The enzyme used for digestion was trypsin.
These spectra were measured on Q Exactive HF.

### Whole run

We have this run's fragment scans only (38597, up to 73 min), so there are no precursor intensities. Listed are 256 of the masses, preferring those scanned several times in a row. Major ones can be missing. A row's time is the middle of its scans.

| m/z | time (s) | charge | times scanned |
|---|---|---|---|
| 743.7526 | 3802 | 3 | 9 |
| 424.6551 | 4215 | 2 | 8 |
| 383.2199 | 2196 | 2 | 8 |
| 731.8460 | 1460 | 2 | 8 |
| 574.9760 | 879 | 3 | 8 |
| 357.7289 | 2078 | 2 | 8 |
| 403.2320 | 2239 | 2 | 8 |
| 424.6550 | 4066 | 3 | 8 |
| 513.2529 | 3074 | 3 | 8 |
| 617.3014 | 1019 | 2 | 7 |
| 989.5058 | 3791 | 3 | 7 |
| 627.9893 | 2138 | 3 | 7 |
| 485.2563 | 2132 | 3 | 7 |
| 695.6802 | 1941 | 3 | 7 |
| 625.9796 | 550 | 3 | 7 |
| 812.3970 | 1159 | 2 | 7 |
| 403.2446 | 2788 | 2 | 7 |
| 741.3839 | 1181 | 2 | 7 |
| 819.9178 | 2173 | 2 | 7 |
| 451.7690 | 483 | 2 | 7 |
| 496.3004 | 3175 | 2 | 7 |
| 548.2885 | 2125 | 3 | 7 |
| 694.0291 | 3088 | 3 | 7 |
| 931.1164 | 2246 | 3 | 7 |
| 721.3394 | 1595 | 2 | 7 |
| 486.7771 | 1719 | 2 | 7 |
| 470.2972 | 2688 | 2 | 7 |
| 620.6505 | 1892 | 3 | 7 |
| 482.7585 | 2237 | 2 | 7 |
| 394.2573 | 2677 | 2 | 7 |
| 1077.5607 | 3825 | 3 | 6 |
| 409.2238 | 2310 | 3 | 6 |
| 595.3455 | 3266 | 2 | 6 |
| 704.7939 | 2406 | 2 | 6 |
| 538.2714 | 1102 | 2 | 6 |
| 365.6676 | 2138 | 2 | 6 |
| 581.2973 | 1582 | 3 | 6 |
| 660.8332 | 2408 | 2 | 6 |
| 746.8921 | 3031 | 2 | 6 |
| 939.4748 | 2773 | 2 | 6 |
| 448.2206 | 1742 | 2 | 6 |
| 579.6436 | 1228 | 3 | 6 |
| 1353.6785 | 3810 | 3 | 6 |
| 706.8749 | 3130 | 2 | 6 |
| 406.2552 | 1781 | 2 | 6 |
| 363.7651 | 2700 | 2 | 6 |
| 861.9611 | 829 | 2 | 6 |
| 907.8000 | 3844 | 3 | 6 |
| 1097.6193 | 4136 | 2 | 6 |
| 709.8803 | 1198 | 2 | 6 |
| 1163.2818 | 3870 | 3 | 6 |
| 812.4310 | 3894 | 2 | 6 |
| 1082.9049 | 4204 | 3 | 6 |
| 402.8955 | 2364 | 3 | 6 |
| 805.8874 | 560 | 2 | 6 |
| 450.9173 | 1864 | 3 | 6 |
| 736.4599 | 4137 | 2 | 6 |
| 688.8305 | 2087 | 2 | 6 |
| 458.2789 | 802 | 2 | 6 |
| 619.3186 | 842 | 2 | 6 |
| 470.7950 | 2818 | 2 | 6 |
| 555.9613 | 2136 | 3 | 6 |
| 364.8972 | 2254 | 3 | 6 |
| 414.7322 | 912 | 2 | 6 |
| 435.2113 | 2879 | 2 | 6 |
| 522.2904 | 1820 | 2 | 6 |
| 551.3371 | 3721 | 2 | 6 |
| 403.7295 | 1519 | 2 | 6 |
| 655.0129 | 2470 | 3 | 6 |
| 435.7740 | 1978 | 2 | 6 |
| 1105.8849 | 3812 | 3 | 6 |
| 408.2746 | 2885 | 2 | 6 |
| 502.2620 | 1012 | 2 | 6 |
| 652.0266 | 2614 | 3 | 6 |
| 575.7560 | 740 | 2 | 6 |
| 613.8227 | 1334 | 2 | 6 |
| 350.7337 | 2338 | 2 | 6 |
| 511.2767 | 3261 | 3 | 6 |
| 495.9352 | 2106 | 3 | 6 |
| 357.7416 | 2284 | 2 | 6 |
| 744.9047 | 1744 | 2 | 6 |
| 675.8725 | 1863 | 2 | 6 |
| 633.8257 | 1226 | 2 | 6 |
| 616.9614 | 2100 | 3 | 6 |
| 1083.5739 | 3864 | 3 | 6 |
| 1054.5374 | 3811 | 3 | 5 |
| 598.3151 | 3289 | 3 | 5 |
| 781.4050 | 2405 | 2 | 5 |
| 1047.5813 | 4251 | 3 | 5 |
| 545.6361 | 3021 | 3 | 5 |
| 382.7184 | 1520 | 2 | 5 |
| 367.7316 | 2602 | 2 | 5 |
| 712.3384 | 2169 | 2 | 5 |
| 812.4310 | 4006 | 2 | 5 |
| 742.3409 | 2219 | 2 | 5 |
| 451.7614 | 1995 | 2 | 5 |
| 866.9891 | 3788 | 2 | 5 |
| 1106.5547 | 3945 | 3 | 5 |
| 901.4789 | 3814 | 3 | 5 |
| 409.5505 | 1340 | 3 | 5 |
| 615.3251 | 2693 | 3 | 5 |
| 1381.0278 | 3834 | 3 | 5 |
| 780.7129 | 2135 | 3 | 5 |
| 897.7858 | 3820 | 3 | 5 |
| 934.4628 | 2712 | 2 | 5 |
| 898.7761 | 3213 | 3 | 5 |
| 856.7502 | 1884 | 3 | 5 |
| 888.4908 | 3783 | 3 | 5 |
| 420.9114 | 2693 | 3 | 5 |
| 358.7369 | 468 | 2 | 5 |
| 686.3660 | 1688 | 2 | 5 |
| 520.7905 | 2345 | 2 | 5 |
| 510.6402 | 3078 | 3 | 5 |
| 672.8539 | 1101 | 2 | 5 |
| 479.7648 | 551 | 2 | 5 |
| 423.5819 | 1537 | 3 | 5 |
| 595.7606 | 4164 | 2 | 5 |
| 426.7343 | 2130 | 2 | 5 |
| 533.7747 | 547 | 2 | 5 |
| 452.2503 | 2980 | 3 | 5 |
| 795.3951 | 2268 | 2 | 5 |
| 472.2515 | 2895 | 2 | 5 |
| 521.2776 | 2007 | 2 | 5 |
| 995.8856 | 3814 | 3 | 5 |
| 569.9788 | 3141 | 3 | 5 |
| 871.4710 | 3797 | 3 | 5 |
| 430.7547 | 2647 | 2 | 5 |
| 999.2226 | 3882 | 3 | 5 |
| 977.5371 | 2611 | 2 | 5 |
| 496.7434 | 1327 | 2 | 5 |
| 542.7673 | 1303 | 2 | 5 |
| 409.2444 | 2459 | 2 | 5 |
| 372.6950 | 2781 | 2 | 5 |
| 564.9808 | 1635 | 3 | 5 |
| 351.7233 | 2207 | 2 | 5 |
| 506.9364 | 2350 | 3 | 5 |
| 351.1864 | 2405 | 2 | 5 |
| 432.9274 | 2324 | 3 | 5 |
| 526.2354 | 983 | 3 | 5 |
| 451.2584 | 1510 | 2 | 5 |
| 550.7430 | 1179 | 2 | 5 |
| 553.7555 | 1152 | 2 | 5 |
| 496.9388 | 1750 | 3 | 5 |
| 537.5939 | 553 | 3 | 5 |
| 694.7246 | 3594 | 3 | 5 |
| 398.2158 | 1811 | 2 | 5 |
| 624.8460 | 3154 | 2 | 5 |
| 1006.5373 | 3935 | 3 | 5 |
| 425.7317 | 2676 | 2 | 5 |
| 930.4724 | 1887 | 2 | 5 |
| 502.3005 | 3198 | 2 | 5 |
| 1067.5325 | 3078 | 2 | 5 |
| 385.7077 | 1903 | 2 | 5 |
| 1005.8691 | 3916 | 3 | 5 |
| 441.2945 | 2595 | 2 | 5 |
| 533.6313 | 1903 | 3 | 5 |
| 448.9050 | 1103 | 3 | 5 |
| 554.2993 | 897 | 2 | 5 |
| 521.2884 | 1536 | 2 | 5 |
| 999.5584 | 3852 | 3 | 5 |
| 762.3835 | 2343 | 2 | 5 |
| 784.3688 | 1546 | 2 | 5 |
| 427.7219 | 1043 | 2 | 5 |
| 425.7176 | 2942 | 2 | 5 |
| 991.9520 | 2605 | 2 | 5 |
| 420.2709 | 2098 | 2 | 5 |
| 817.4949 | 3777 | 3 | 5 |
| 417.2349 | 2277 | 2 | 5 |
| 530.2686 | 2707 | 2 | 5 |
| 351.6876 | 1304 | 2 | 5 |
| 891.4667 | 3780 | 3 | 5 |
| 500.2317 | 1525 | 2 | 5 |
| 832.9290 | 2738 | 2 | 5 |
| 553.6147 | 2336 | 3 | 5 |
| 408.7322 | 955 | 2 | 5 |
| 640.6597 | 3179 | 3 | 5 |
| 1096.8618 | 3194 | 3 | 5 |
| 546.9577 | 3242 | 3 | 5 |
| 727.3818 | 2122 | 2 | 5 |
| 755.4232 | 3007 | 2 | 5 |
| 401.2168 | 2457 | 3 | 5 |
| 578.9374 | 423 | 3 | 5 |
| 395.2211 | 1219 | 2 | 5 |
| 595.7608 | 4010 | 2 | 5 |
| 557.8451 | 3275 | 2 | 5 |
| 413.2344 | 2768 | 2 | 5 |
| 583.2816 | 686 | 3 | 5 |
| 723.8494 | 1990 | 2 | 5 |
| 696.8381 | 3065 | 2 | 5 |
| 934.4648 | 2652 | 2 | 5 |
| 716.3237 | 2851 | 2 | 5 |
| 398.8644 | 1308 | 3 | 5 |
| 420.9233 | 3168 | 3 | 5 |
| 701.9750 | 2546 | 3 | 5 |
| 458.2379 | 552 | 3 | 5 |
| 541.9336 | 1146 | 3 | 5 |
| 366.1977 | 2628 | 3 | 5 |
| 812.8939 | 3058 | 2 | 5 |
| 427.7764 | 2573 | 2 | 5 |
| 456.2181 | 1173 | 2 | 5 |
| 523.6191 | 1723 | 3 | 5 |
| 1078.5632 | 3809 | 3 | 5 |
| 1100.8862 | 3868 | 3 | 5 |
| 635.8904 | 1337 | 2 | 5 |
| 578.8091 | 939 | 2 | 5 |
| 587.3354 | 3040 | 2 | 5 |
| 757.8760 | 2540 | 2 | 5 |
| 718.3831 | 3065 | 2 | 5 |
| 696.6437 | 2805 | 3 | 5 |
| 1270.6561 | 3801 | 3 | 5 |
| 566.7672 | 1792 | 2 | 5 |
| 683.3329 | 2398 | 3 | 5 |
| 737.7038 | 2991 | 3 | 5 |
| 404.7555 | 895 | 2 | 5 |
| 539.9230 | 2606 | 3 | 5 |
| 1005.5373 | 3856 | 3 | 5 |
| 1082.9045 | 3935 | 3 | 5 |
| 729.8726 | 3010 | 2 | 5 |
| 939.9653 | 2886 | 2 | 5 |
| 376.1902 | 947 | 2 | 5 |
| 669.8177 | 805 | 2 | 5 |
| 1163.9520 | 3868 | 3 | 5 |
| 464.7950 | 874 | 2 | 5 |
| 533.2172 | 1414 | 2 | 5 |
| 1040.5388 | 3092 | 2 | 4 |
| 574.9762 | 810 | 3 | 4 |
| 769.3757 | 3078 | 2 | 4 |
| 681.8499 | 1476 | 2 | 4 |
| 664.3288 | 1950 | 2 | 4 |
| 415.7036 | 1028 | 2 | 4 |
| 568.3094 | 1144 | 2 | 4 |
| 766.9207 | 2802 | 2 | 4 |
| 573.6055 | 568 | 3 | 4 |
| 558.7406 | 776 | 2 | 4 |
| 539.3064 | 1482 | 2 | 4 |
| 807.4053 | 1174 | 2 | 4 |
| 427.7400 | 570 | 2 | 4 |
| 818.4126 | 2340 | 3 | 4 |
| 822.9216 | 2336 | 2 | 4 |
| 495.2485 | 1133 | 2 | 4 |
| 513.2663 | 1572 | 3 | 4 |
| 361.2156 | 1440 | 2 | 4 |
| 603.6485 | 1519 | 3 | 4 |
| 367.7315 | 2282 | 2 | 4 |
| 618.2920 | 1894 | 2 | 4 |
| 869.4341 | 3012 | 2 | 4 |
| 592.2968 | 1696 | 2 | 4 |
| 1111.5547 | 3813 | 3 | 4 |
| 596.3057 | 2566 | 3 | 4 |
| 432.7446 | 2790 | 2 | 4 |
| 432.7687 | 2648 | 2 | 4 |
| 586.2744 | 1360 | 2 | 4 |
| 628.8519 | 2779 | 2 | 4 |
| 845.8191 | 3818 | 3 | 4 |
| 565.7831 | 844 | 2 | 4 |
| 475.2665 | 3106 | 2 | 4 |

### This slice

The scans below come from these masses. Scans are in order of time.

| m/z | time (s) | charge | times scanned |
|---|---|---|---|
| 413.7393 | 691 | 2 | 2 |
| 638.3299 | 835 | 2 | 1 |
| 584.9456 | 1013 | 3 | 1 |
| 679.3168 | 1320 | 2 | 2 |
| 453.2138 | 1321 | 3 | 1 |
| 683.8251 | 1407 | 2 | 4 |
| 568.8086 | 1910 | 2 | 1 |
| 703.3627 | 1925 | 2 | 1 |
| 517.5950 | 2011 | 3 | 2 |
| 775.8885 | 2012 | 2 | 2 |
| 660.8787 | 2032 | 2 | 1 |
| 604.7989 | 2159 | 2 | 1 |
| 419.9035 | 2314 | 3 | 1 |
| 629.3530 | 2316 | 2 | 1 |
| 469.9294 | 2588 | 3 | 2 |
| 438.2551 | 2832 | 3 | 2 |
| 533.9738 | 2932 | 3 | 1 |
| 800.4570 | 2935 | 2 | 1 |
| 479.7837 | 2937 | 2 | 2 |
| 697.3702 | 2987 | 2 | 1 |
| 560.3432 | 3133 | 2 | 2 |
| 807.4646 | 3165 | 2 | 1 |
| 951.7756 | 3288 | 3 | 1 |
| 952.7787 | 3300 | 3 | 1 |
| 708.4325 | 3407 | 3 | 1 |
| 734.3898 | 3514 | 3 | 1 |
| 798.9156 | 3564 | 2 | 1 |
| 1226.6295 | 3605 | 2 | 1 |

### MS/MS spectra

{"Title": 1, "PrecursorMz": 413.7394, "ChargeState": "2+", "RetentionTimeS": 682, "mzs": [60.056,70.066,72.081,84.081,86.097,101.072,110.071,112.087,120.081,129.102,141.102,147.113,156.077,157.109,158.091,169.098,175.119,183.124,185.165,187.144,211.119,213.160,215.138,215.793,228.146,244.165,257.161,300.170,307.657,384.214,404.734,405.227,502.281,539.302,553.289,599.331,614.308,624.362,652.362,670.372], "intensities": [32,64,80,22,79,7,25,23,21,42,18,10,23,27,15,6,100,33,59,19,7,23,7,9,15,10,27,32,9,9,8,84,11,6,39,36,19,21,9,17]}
Suggested sequence: RAPPMVR
P(correct): 99%
Explained peaks: [(175.119, "y1"), (405.227, "y3"), (502.281, "y4"), (599.331, "y5"), (300.170, "y5²⁺"), (670.372, "y6"), (228.146, "b2"), (553.289, "b5"), (652.362, "b6"), (157.109, "y1-H2O"), (158.091, "y1-NH3"), (257.161, "y2-NH3"), (211.119, "b2-NH3"), (624.362, "a6"), (404.734, "prec-H2O²⁺"), (141.102, "int AP-CO"), (169.098, "int AP"), (70.066, "imm. P"), (72.081, "imm. V"), (112.087, "imm. R-NH3")]

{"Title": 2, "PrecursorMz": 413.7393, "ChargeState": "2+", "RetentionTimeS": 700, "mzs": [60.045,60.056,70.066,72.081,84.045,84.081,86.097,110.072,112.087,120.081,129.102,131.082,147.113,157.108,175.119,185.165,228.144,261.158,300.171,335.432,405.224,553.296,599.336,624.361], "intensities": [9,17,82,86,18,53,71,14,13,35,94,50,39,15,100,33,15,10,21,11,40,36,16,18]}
The same precursor as scan 1 and at about the same time. The peaks in common include that scan's b2, b5, y1, y3, y5 and y5²⁺.
Suggested sequence: RAPPMVR
P(correct): 80%
Close rivals: another sequence or form, 20%
Explained peaks: [(175.119, "y1"), (405.224, "y3"), (599.336, "y5"), (300.171, "y5²⁺"), (228.144, "b2"), (553.296, "b5"), (157.108, "y1-H2O"), (70.066, "imm. P"), (72.081, "imm. V"), (112.087, "imm. R-NH3")]

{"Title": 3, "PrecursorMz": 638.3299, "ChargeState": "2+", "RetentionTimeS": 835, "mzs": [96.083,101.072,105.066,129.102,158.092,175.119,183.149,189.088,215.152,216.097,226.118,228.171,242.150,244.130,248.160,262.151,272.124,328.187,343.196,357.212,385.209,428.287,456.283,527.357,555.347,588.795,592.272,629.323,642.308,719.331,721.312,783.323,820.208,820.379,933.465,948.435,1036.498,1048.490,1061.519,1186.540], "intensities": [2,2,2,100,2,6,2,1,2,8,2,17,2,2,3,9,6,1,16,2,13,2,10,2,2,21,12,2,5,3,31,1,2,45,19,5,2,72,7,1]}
Suggested sequence: VKDIVESNESR
P(correct): 99%
Explained peaks: [(175.119, "y1"), (262.151, "y2"), (592.272, "y5"), (721.312, "y6"), (820.379, "y7"), (933.465, "y8"), (1048.490, "y9"), (588.795, "y10²⁺"), (228.171, "b2"), (343.196, "b3"), (456.283, "b4"), (555.347, "b5"), (158.092, "y1-NH3"), (428.287, "a4"), (527.357, "a5"), (629.323, "prec-H2O²⁺"), (244.130, "int KD"), (328.187, "int DIV"), (357.212, "int KDI")]

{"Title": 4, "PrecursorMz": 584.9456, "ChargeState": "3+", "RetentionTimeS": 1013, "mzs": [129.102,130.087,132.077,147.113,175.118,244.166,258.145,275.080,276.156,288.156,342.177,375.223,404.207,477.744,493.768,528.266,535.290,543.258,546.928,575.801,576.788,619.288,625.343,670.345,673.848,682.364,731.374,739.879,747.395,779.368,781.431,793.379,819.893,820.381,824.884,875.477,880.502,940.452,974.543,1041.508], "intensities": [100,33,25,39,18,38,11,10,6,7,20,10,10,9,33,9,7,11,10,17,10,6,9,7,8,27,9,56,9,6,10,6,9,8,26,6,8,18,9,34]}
Suggested sequence: NC[Carbamidomethyl]DNFQVKKEDVEK
P(correct): 99%
Explained peaks: [(147.113, "y1"), (276.156, "y2"), (375.223, "y3"), (619.288, "y5"), (747.395, "y6"), (875.477, "y7"), (974.543, "y8"), (625.343, "y10²⁺"), (682.364, "y11²⁺"), (739.879, "y12²⁺"), (819.893, "y13²⁺"), (546.928, "y13³⁺"), (275.080, "b2"), (129.102, "y1-H2O"), (130.087, "y1-NH3"), (258.145, "y2-H2O"), (673.848, "y11-NH3²⁺"), (731.374, "y12-NH3²⁺")]

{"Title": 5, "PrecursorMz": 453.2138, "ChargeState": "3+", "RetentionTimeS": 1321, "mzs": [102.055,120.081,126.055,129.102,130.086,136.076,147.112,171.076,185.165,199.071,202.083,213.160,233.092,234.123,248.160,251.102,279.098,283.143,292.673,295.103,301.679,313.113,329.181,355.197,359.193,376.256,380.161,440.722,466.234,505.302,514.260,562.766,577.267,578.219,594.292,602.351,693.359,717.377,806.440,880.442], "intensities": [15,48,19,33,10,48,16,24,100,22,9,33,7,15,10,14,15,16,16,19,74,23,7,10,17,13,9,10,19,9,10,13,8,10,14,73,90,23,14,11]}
Suggested sequence: ESNFYDPEKTK
P(correct): 99%
Explained peaks: [(147.112, "y1"), (248.160, "y2"), (376.256, "y3"), (505.302, "y4"), (602.351, "y5"), (301.679, "y5²⁺"), (717.377, "y6"), (359.193, "y6²⁺"), (880.442, "y7"), (440.722, "y7²⁺"), (514.260, "y8²⁺"), (129.102, "y1-H2O"), (130.086, "y1-NH3"), (292.673, "y5-H2O²⁺"), (562.766, "y9-NH3²⁺"), (199.071, "b2-H2O"), (313.113, "b3-H2O"), (102.055, "a1"), (202.083, "int SN"), (251.102, "int YD-CO"), (279.098, "int YD"), (355.197, "int PEK"), (120.081, "imm. F"), (136.076, "imm. Y")]

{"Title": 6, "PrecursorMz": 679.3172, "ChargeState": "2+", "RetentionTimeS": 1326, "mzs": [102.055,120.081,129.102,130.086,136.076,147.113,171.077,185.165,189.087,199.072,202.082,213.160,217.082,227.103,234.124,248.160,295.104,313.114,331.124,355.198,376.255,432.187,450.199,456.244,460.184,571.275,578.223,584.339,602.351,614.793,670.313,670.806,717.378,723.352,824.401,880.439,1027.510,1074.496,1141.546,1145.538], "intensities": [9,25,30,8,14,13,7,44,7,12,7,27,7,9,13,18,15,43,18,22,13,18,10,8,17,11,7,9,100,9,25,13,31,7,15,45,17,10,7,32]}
Same neutral mass as scan 5, in a different charge state and at about the same time. Shared peaks include that scan's y1, y2, y3, y5, y6 and y7.
Suggested sequence: ESNFYDPEKTK
P(correct): 99%
Explained peaks: [(147.113, "y1"), (248.160, "y2"), (376.255, "y3"), (602.351, "y5"), (717.378, "y6"), (880.439, "y7"), (1027.510, "y8"), (1141.546, "y9"), (571.275, "y9²⁺"), (614.793, "y10²⁺"), (217.082, "b2"), (331.124, "b3"), (129.102, "y1-H2O"), (130.086, "y1-NH3"), (584.339, "y5-H2O"), (199.072, "b2-H2O"), (313.114, "b3-H2O"), (460.184, "b4-H2O"), (102.055, "a1"), (189.087, "a2"), (670.313, "prec-H2O²⁺"), (670.806, "prec-NH3²⁺"), (202.082, "int SN"), (227.103, "int PE"), (355.198, "int PEK"), (456.244, "int PEKT"), (120.081, "imm. F"), (136.076, "imm. Y")]

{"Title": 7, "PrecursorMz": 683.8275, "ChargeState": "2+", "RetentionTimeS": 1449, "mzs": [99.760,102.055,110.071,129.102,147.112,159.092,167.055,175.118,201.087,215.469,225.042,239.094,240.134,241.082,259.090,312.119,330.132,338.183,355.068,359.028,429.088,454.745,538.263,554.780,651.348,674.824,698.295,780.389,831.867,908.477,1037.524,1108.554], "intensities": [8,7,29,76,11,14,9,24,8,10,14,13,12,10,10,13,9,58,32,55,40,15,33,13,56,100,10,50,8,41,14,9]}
Suggested sequence: EEAEKEIAEYR
P(correct): 99%
Explained peaks: [(175.118, "y1"), (338.183, "y2"), (538.263, "y4"), (651.348, "y5"), (780.389, "y6"), (908.477, "y7"), (454.745, "y7²⁺"), (1037.524, "y8"), (1108.554, "y9"), (554.780, "y9²⁺"), (259.090, "b2"), (330.132, "b3"), (241.082, "b2-H2O"), (312.119, "b3-H2O"), (698.295, "b6-H2O"), (102.055, "a1"), (674.824, "prec-H2O²⁺"), (201.087, "int EA")]

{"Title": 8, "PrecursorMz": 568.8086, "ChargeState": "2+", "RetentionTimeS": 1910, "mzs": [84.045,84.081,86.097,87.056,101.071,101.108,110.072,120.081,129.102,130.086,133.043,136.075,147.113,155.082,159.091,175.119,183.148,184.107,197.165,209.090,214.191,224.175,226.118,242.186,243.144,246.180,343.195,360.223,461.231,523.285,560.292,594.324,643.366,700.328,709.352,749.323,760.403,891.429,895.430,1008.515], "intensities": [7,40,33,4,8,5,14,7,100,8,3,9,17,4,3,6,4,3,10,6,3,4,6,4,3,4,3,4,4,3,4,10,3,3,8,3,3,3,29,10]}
Suggested sequence: KIWDAYNVK
P(correct): 99%
Explained peaks: [(147.113, "y1"), (246.180, "y2"), (360.223, "y3"), (523.285, "y4"), (594.324, "y5"), (709.352, "y6"), (895.430, "y7"), (1008.515, "y8"), (242.186, "b2"), (891.429, "b7"), (129.102, "y1-H2O"), (130.086, "y1-NH3"), (343.195, "y3-NH3"), (224.175, "b2-H2O"), (101.108, "a1"), (214.191, "a2"), (560.292, "prec-NH3²⁺"), (84.081, "imm. K-NH3"), (86.097, "imm. L/I"), (87.056, "imm. N"), (136.075, "imm. Y"), (159.091, "imm. W")]

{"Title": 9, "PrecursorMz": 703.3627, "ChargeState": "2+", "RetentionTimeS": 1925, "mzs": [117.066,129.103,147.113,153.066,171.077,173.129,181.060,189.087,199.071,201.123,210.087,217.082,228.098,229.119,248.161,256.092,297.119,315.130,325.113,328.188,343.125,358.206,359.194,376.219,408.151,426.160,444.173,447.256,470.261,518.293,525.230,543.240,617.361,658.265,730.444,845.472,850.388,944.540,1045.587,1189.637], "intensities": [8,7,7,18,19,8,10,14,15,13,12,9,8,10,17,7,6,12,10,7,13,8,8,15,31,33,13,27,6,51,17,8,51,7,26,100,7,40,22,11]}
Suggested sequence: ESGSTIDVVAAQTK
P(correct): 99%
Explained peaks: [(147.113, "y1"), (248.161, "y2"), (376.219, "y3"), (447.256, "y4"), (518.293, "y5"), (617.361, "y6"), (944.540, "y9"), (1045.587, "y10"), (1189.637, "y12"), (217.082, "b2"), (129.103, "y1-H2O"), (358.206, "y3-H2O"), (359.194, "y3-NH3"), (199.071, "b2-H2O"), (256.092, "b3-H2O"), (343.125, "b4-H2O"), (444.173, "b5-H2O"), (189.087, "a2"), (201.123, "int ID-CO"), (229.119, "int ID"), (328.188, "int IDV")]

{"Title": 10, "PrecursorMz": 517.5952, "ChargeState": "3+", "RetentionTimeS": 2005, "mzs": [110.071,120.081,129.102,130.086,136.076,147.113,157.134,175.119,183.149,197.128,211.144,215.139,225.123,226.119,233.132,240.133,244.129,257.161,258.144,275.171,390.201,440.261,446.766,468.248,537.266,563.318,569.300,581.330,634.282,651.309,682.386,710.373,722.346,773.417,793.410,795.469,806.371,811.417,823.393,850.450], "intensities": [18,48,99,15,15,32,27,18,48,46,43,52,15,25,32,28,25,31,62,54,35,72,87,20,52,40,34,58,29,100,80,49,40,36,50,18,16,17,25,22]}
Suggested sequence: ELDKLETANFDQK
P(correct): 99%
Explained peaks: [(147.113, "y1"), (275.171, "y2"), (390.201, "y3"), (537.266, "y4"), (651.309, "y5"), (722.346, "y6"), (823.393, "y7"), (129.102, "y1-H2O"), (130.086, "y1-NH3"), (257.161, "y2-H2O"), (258.144, "y2-NH3"), (634.282, "y5-NH3"), (806.371, "y7-NH3"), (225.123, "b2-H2O"), (468.248, "b4-H2O"), (581.330, "b5-H2O"), (710.373, "b6-H2O"), (811.417, "b7-H2O"), (215.139, "a2"), (244.129, "int DK"), (120.081, "imm. F")]

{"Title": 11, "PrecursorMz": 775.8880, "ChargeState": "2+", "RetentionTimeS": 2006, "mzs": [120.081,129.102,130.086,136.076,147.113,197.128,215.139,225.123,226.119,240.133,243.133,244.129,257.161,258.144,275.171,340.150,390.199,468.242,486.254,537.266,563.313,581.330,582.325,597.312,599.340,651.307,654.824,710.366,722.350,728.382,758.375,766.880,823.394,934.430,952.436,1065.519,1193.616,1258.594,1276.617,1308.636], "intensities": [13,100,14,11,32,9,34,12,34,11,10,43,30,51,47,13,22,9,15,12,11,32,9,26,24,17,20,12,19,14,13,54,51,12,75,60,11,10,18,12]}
Same neutral mass as scan 10, at another charge and at about the same time. Recurring here: scan 10's y1, y2, y3, y4, y5, y6 and y7.
Suggested sequence: ELDKLETANFDQK
P(correct): 99%
Explained peaks: [(147.113, "y1"), (275.171, "y2"), (390.199, "y3"), (537.266, "y4"), (651.307, "y5"), (722.350, "y6"), (823.394, "y7"), (952.436, "y8"), (1065.519, "y9"), (1193.616, "y10"), (597.312, "y10²⁺"), (1308.636, "y11"), (654.824, "y11²⁺"), (243.133, "b2"), (486.254, "b4"), (599.340, "b5"), (728.382, "b6"), (1276.617, "b11"), (129.102, "y1-H2O"), (130.086, "y1-NH3"), (257.161, "y2-H2O"), (258.144, "y2-NH3"), (934.430, "y8-H2O"), (225.123, "b2-H2O"), (340.150, "b3-H2O"), (468.242, "b4-H2O"), (581.330, "b5-H2O"), (710.366, "b6-H2O"), (1258.594, "b11-H2O"), (215.139, "a2"), (766.880, "prec-H2O²⁺"), (244.129, "int DK"), (120.081, "imm. F")]

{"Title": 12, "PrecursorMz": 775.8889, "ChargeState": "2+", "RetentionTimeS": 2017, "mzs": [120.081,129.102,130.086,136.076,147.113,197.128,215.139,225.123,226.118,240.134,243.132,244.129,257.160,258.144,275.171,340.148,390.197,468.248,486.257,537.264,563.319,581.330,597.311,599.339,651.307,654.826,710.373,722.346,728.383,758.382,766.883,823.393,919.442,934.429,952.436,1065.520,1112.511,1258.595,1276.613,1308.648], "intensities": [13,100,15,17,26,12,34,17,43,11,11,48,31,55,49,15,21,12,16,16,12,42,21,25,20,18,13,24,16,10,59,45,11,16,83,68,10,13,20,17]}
Same neutral mass as scan 10, at another charge and at about the same time. Shared peaks include scan 10's y1, y2, y3, y4, y5, y6 and y7.
Suggested sequence: ELDKLETANFDQK
P(correct): 99%
Explained peaks: [(147.113, "y1"), (275.171, "y2"), (390.197, "y3"), (537.264, "y4"), (651.307, "y5"), (722.346, "y6"), (823.393, "y7"), (952.436, "y8"), (1065.520, "y9"), (597.311, "y10²⁺"), (1308.648, "y11"), (654.826, "y11²⁺"), (243.132, "b2"), (486.257, "b4"), (599.339, "b5"), (728.383, "b6"), (1276.613, "b11"), (129.102, "y1-H2O"), (130.086, "y1-NH3"), (257.160, "y2-H2O"), (258.144, "y2-NH3"), (934.429, "y8-H2O"), (225.123, "b2-H2O"), (340.148, "b3-H2O"), (468.248, "b4-H2O"), (581.330, "b5-H2O"), (710.373, "b6-H2O"), (1258.595, "b11-H2O"), (215.139, "a2"), (766.883, "prec-H2O²⁺"), (244.129, "int DK"), (120.081, "imm. F")]

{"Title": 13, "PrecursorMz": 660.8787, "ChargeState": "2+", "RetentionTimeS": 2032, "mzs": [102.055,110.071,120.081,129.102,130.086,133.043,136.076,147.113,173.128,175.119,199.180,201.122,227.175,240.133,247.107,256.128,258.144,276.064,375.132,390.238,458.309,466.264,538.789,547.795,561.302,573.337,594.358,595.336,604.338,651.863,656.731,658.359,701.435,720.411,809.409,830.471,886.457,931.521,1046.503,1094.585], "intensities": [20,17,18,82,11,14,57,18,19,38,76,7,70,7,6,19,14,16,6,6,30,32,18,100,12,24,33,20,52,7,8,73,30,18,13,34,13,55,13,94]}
Suggested sequence: ILYSE[Methyl]KDVLAR
P(correct): 45%
Close rivals: another sequence or form, 55%
Explained peaks: [(175.119, "y1"), (458.309, "y4"), (573.337, "y5"), (701.435, "y6"), (931.521, "y8"), (466.264, "y8²⁺"), (1094.585, "y9"), (547.795, "y9²⁺"), (604.338, "y10²⁺"), (227.175, "b2"), (390.238, "b3"), (538.789, "y9-H2O²⁺"), (595.336, "y10-H2O²⁺"), (199.180, "a2"), (136.076, "imm. Y")]

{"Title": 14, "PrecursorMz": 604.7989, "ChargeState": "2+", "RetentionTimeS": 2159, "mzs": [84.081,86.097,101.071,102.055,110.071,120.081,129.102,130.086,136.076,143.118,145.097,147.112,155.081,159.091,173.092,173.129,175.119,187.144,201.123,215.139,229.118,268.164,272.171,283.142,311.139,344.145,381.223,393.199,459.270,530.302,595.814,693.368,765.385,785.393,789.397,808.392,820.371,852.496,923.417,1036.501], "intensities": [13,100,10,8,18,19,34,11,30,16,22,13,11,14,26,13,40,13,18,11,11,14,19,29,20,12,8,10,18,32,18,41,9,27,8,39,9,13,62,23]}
Suggested sequence: ATLDDYAANVR
P(correct): 99%
Explained peaks: [(175.119, "y1"), (459.270, "y4"), (530.302, "y5"), (693.368, "y6"), (808.392, "y7"), (923.417, "y8"), (1036.501, "y9"), (173.092, "b2"), (155.081, "b2-H2O"), (268.164, "b3-H2O"), (145.097, "a2"), (187.144, "int TL-CO"), (201.123, "int LD-CO"), (215.139, "int TL"), (229.118, "int LD"), (344.145, "int LDD"), (86.097, "imm. L/I"), (136.076, "imm. Y")]

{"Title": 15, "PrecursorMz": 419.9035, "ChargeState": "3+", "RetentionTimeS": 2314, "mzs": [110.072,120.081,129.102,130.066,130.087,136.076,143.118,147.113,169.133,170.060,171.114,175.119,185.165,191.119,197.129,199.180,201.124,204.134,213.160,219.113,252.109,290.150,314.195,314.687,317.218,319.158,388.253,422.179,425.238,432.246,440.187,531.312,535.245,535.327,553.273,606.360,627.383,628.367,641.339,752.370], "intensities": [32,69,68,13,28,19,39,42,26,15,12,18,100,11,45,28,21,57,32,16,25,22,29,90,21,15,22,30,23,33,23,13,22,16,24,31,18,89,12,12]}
Suggested sequence: NHSTIVAFAIGK
P(correct): 98%
Explained peaks: [(147.113, "y1"), (204.134, "y2"), (317.218, "y3"), (388.253, "y4"), (535.327, "y5"), (606.360, "y6"), (252.109, "b2"), (440.187, "b4"), (553.273, "b5"), (129.102, "y1-H2O"), (130.087, "y1-NH3"), (422.179, "b4-H2O"), (290.150, "int AFA"), (110.072, "imm. H"), (120.081, "imm. F")]

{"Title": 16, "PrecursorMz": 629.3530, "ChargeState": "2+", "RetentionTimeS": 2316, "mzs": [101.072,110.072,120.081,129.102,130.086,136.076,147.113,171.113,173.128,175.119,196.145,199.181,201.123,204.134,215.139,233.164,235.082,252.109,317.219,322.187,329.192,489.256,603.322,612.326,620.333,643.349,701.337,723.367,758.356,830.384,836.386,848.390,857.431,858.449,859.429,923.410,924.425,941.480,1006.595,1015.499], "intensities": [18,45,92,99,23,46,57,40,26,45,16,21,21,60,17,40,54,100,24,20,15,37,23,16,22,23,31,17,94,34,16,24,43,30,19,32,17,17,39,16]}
Same neutral mass as scan 15, at another charge and at about the same time. Shared peaks include scan 15's b2, y1, y2 and y3.
Suggested sequence: NHSTIVAFAIGK
P(correct): 90%
Explained peaks: [(147.113, "y1"), (204.134, "y2"), (317.219, "y3"), (1006.595, "y10"), (252.109, "b2"), (723.367, "b7"), (941.480, "b9"), (129.102, "y1-H2O"), (130.086, "y1-NH3"), (235.082, "b2-NH3"), (110.072, "imm. H"), (120.081, "imm. F")]

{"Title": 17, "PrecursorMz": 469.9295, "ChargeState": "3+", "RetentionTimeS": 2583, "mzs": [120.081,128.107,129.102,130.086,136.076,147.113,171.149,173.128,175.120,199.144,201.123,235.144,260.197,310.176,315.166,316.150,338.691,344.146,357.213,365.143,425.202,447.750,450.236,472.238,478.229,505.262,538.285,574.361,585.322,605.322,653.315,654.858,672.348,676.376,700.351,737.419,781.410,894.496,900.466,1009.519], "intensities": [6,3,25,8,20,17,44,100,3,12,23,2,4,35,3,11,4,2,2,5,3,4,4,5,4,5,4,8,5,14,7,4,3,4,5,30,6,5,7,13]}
Suggested sequence: unknown

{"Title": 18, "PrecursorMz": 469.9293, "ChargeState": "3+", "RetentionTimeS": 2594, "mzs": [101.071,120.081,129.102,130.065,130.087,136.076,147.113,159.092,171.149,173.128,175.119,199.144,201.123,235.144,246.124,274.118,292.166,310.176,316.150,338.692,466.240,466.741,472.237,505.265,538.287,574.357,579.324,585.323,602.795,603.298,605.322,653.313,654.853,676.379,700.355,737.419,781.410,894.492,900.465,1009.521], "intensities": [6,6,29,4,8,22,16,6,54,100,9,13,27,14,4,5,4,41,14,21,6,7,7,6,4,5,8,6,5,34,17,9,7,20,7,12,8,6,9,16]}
Suggested sequence: no confident match

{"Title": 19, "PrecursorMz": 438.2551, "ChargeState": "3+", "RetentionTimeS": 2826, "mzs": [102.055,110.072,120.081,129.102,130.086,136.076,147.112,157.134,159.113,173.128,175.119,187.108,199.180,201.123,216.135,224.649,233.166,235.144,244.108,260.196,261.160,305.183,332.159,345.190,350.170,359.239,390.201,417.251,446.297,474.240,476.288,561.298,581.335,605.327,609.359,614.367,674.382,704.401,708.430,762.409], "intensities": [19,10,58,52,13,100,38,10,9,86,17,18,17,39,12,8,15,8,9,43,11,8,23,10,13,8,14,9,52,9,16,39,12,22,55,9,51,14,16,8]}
Suggested sequence: SKFLEVYSVLK
P(correct): 99%
Explained peaks: [(147.112, "y1"), (260.196, "y2"), (446.297, "y4"), (609.359, "y5"), (305.183, "y5²⁺"), (708.430, "y6"), (216.135, "b2"), (476.288, "b4"), (605.327, "b5"), (704.401, "b6"), (129.102, "y1-H2O"), (130.086, "y1-NH3"), (345.190, "b3-H2O"), (159.113, "int SV-CO"), (187.108, "int SV"), (233.166, "int FL-CO"), (261.160, "int FL"), (332.159, "int VYS-H2O"), (350.170, "int VYS"), (390.201, "int FLE"), (102.055, "imm. E"), (120.081, "imm. F"), (136.076, "imm. Y")]

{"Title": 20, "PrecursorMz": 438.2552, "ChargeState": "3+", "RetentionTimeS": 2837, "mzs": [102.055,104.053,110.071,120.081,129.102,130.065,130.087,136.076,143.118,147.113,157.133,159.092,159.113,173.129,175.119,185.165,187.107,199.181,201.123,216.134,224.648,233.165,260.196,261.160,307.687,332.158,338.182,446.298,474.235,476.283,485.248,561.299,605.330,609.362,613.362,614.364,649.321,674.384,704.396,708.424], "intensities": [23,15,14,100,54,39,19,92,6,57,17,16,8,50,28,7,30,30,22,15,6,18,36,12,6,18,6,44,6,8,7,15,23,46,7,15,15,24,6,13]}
Same precursor as scan 19 and at about the same time. Shared peaks include scan 19's b4, b5, b6, y1, y2, y4, y5 and y6.
Suggested sequence: SKFLEVYSVLK
P(correct): 99%
Explained peaks: [(147.113, "y1"), (260.196, "y2"), (446.298, "y4"), (609.362, "y5"), (708.424, "y6"), (613.362, "y10²⁺"), (216.134, "b2"), (476.283, "b4"), (605.330, "b5"), (704.396, "b6"), (129.102, "y1-H2O"), (130.087, "y1-NH3"), (159.113, "int SV-CO"), (187.107, "int SV"), (233.165, "int FL-CO"), (261.160, "int FL"), (102.055, "imm. E"), (120.081, "imm. F"), (136.076, "imm. Y")]

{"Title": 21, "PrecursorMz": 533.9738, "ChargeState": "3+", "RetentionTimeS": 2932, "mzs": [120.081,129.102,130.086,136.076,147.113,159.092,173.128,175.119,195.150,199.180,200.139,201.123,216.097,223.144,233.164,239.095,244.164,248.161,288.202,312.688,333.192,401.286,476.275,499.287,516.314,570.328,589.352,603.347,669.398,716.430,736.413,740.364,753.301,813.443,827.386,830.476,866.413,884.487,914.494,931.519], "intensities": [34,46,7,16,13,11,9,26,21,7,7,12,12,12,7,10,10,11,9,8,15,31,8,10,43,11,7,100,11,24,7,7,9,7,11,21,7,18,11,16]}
Suggested sequence: IKEQAISNLSDLLR
P(correct): 98%
Explained peaks: [(175.119, "y1"), (288.202, "y2"), (401.286, "y3"), (516.314, "y4"), (603.347, "y5"), (716.430, "y6"), (830.476, "y7"), (499.287, "b4"), (570.328, "b5"), (884.487, "b8"), (813.443, "y7-NH3"), (173.128, "int IS-CO"), (201.123, "int IS")]

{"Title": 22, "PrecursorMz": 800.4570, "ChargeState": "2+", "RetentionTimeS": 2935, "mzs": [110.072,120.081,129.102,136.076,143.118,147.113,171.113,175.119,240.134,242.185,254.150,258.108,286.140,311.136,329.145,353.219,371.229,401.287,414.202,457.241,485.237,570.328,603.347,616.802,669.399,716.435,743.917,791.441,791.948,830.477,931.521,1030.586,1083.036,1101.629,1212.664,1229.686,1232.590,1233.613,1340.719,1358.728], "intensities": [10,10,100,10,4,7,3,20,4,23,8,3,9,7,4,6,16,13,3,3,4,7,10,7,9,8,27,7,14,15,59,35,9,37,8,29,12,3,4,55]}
The same neutral mass as scan 21, at another charge and at about the same time. Shared peaks include scan 21's b5, y1, y3, y5, y6 and y7.
Suggested sequence: IKEQAISNLSDLLR
P(correct): 99%
Explained peaks: [(175.119, "y1"), (401.287, "y3"), (603.347, "y5"), (716.435, "y6"), (830.477, "y7"), (1030.586, "y9"), (1101.629, "y10"), (1229.686, "y11"), (1358.728, "y12"), (743.917, "y13²⁺"), (242.185, "b2"), (371.229, "b3"), (570.328, "b5"), (1212.664, "y11-NH3"), (1340.719, "y12-H2O"), (353.219, "b3-H2O"), (791.948, "prec-NH3²⁺"), (258.108, "int EQ"), (311.136, "int EQA-H2O"), (329.145, "int EQA"), (457.241, "int KEQA")]

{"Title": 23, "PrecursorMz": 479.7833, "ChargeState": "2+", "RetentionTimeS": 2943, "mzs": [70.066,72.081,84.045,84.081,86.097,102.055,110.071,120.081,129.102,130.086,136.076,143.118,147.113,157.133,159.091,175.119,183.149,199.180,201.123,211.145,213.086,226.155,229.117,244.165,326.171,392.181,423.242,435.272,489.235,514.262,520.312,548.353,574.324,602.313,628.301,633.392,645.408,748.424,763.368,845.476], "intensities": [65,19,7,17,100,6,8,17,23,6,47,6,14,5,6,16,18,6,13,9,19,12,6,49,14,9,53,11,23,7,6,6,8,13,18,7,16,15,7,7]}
Suggested sequence: LPDIYIPK
P(correct): 99%
Explained peaks: [(147.113, "y1"), (244.165, "y2"), (520.312, "y4"), (633.392, "y5"), (748.424, "y6"), (845.476, "y7"), (423.242, "y7²⁺"), (211.145, "b2"), (326.171, "b3"), (602.313, "b5"), (129.102, "y1-H2O"), (130.086, "y1-NH3"), (226.155, "y2-H2O"), (183.149, "a2"), (574.324, "a5"), (201.123, "int DI-CO"), (213.086, "int PD"), (229.117, "int DI"), (392.181, "int DIY"), (489.235, "int PDIY"), (70.066, "imm. P"), (84.081, "imm. K-NH3"), (86.097, "imm. L/I"), (136.076, "imm. Y")]

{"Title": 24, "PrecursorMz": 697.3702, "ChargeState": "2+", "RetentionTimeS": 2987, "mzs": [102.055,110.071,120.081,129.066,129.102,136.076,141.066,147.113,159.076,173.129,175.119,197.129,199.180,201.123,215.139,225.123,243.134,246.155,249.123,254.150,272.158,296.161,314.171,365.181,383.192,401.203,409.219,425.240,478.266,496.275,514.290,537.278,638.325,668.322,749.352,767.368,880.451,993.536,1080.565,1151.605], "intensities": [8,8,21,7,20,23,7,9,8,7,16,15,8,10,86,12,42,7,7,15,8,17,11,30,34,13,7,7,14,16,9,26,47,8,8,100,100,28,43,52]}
Suggested sequence: EIASLIETGAYAR
P(correct): 99%
Explained peaks: [(175.119, "y1"), (246.155, "y2"), (409.219, "y3"), (537.278, "y5"), (638.325, "y6"), (767.368, "y7"), (880.451, "y8"), (993.536, "y9"), (1080.565, "y10"), (1151.605, "y11"), (243.134, "b2"), (314.171, "b3"), (401.203, "b4"), (514.290, "b5"), (749.352, "y7-H2O"), (225.123, "b2-H2O"), (296.161, "b3-H2O"), (383.192, "b4-H2O"), (496.275, "b5-H2O"), (102.055, "a1"), (215.139, "a2"), (129.066, "int GA"), (141.066, "int AS-H2O"), (159.076, "int AS"), (173.129, "int SL-CO"), (201.123, "int SL"), (254.150, "int IAS-H2O"), (272.158, "int IAS"), (136.076, "imm. Y")]

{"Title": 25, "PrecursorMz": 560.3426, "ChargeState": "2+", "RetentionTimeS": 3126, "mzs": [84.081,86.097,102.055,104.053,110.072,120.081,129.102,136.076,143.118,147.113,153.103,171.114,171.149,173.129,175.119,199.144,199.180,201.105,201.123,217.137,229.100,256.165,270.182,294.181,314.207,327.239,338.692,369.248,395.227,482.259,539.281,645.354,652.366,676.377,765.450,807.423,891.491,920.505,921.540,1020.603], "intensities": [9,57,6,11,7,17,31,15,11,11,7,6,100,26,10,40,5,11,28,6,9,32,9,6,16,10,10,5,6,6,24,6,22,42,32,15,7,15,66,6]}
Suggested sequence: VVGVLLGTSFK
P(correct): 99%
Explained peaks: [(147.113, "y1"), (294.181, "y2"), (482.259, "y4"), (539.281, "y5"), (652.366, "y6"), (765.450, "y7"), (921.540, "y9"), (1020.603, "y10"), (199.144, "b2"), (256.165, "b3"), (129.102, "y1-H2O"), (171.149, "a2"), (143.118, "int LG-CO"), (171.114, "int LG"), (270.182, "int GVL"), (369.248, "int VGVL"), (84.081, "imm. K-NH3"), (86.097, "imm. L/I"), (120.081, "imm. F")]

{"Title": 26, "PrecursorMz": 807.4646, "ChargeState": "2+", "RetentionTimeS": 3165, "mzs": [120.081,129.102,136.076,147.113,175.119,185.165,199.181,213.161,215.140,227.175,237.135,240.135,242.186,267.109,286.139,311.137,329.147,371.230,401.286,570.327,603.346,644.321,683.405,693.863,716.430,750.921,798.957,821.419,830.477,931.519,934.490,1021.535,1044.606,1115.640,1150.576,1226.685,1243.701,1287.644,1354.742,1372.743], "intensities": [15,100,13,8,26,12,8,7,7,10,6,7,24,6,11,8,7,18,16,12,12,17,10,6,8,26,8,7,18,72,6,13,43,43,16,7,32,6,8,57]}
Suggested sequence: unassigned

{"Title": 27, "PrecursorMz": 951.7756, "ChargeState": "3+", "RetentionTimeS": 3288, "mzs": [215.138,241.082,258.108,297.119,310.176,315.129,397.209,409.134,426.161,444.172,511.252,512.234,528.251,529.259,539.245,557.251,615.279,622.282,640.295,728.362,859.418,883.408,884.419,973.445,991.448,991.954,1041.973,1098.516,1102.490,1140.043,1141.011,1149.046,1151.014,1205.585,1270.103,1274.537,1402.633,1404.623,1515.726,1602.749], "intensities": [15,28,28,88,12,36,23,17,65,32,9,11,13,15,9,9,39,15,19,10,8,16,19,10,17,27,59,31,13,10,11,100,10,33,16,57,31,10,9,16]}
Suggested sequence: EGQEITVSTDYDLKGDDQTITM[Oxidation]SYK
P(correct): 90%
Explained peaks: [(310.176, "y2"), (397.209, "y3"), (859.418, "y7"), (1102.490, "y9"), (1274.537, "y11"), (1402.633, "y12"), (1515.726, "y13"), (1098.516, "y19²⁺"), (1149.046, "y20²⁺"), (1205.585, "y21²⁺"), (1270.103, "y22²⁺"), (315.129, "b3"), (444.172, "b4"), (557.251, "b5"), (1140.043, "y20-H2O²⁺"), (297.119, "b3-H2O"), (426.161, "b4-H2O"), (539.245, "b5-H2O"), (640.295, "b6-H2O"), (529.259, "a5"), (215.138, "int IT"), (258.108, "int QE")]

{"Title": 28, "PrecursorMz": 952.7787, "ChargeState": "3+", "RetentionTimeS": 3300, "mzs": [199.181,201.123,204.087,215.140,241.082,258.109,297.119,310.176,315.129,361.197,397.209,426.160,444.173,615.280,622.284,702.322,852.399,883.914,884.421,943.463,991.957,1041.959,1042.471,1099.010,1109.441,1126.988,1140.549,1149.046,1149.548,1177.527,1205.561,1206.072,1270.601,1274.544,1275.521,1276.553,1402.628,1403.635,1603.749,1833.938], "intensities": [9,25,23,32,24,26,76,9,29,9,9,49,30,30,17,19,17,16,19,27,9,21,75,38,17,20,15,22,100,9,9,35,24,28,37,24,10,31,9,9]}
Suggested sequence: EGQEITVSTDYDLKGDDQ[Deamidated]TITM[Oxidation]SYK picked at isotope +2
P(correct): 50%
Close rivals: EGQEITVSTDYDLKGDDQTITM[Oxidation]SYK picked at isotope +3, 40%
Explained peaks for the leading candidate: [(310.176, "y2"), (397.209, "y3"), (1275.521, "y11"), (1403.635, "y12"), (702.322, "y12²⁺"), (1099.010, "y19²⁺"), (1206.072, "y21²⁺"), (1270.601, "y22²⁺"), (315.129, "b3"), (444.173, "b4"), (297.119, "b3-H2O"), (426.160, "b4-H2O"), (1042.471, "b10-H2O"), (201.123, "int TV"), (215.140, "int IT"), (258.109, "int QE")]

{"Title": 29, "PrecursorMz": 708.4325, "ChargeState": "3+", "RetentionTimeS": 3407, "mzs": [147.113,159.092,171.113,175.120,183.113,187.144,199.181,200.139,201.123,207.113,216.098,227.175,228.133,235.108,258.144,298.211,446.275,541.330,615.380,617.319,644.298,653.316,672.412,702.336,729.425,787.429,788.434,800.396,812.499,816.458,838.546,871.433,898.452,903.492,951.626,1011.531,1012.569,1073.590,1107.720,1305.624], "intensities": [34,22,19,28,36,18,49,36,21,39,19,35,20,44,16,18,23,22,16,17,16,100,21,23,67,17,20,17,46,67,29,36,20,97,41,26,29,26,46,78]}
Suggested sequence: LLALKEGLLVGISSGAAAAAAVK
P(correct): 99%
Explained peaks: [(147.113, "y1"), (672.412, "y8"), (729.425, "y9"), (816.458, "y10"), (903.492, "y11"), (1073.590, "y13"), (227.175, "b2"), (298.211, "b3"), (838.546, "b8"), (951.626, "b9"), (1107.720, "b11"), (199.181, "a2"), (216.098, "int SGA"), (258.144, "int GIS")]

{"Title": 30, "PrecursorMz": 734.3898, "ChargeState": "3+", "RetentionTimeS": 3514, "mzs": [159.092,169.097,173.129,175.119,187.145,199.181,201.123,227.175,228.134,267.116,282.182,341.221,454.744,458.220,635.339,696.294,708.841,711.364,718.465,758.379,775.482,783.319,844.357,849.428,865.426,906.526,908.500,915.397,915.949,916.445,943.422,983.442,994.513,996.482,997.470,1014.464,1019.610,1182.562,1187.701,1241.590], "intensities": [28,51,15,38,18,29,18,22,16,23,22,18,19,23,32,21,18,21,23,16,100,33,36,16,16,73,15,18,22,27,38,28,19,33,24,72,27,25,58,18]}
Suggested sequence: not identified

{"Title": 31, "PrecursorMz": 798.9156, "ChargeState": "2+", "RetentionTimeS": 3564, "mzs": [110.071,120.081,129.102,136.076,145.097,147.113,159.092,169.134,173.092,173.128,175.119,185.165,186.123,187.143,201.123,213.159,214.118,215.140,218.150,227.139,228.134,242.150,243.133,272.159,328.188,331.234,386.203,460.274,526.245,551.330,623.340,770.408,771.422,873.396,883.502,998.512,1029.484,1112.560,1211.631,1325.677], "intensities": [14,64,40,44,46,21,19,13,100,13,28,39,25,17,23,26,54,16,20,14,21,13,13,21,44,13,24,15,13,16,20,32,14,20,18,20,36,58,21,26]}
Suggested sequence: TAVNVNDIFYEIAK
P(correct): 99%
Explained peaks: [(147.113, "y1"), (218.150, "y2"), (331.234, "y3"), (460.274, "y4"), (623.340, "y5"), (770.408, "y6"), (998.512, "y8"), (1112.560, "y9"), (1211.631, "y10"), (1325.677, "y11"), (173.092, "b2"), (272.159, "b3"), (386.203, "b4"), (129.102, "y1-H2O"), (201.123, "y2-NH3"), (145.097, "a2"), (186.123, "int VN-CO"), (214.118, "int VN"), (215.140, "int EI-CO"), (243.133, "int EI"), (120.081, "imm. F"), (136.076, "imm. Y")]

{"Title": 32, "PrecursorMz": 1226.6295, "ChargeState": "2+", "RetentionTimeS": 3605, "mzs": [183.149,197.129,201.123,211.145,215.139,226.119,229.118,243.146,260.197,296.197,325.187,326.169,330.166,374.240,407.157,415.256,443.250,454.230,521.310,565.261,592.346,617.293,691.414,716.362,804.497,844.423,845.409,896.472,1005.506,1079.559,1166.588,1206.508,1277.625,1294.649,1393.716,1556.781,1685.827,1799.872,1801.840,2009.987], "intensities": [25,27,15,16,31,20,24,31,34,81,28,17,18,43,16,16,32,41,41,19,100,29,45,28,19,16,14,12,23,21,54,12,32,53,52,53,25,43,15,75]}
Suggested sequence: LTVEPINEYVQSC[Carbamidomethyl]DIVAFNKI
P(correct): 99%
Explained peaks: [(260.197, "y2"), (374.240, "y3"), (521.310, "y4"), (592.346, "y5"), (691.414, "y6"), (804.497, "y7"), (1079.559, "y9"), (1166.588, "y10"), (1294.649, "y11"), (1393.716, "y12"), (1556.781, "y13"), (1685.827, "y14"), (1799.872, "y15"), (2009.987, "y17"), (1005.506, "y17²⁺"), (215.139, "b2"), (443.250, "b4"), (896.472, "b8"), (1277.625, "y11-NH3"), (197.129, "b2-H2O"), (296.197, "b3-H2O"), (415.256, "a4"), (183.149, "int PI-CO"), (201.123, "int TV"), (211.145, "int PI"), (229.118, "int VE"), (243.146, "int NK"), (325.187, "int PIN"), (326.169, "int VEP"), (330.166, "int TVE"), (407.157, "int NEY"), (454.230, "int EPIN"), (617.293, "int PINEY"), (716.362, "int PINEYV")]

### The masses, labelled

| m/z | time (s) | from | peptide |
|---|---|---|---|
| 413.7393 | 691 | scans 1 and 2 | RAPPMVR |
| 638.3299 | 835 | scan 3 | VKDIVESNESR |
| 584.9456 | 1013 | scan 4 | NC[Carbamidomethyl]DNFQVKKEDVEK |
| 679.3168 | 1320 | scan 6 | ESNFYDPEKTK |
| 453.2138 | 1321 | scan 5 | ESNFYDPEKTK |
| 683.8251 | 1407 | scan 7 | EEAEKEIAEYR |
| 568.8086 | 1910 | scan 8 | KIWDAYNVK |
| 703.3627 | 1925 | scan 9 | ESGSTIDVVAAQTK |
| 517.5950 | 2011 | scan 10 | ELDKLETANFDQK |
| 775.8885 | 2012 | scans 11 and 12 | ELDKLETANFDQK |
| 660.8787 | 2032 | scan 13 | ILYSE[Methyl]KDVLAR (only a guess) |
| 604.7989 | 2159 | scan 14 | ATLDDYAANVR |
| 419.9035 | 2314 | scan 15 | NHSTIVAFAIGK |
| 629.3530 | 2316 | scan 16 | NHSTIVAFAIGK |
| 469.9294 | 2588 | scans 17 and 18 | unknown |
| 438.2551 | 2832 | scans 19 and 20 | SKFLEVYSVLK |
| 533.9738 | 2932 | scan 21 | IKEQAISNLSDLLR |
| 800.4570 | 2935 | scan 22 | IKEQAISNLSDLLR |
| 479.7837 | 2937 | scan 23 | LPDIYIPK |
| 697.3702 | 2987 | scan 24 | EIASLIETGAYAR |
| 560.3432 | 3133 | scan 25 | VVGVLLGTSFK |
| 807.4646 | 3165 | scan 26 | unknown |
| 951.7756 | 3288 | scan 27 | EGQEITVSTDYDLKGDDQTITM[Oxidation]SYK |
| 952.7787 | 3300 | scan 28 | EGQEITVSTDYDLKGDDQ[Deamidated]TITM[Oxidation]SYK picked at isotope +2 (uncertain) |
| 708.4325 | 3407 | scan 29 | LLALKEGLLVGISSGAAAAAAVK |
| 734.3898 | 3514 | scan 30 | unknown |
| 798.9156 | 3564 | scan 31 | TAVNVNDIFYEIAK |
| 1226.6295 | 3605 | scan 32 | LTVEPINEYVQSC[Carbamidomethyl]DIVAFNKI |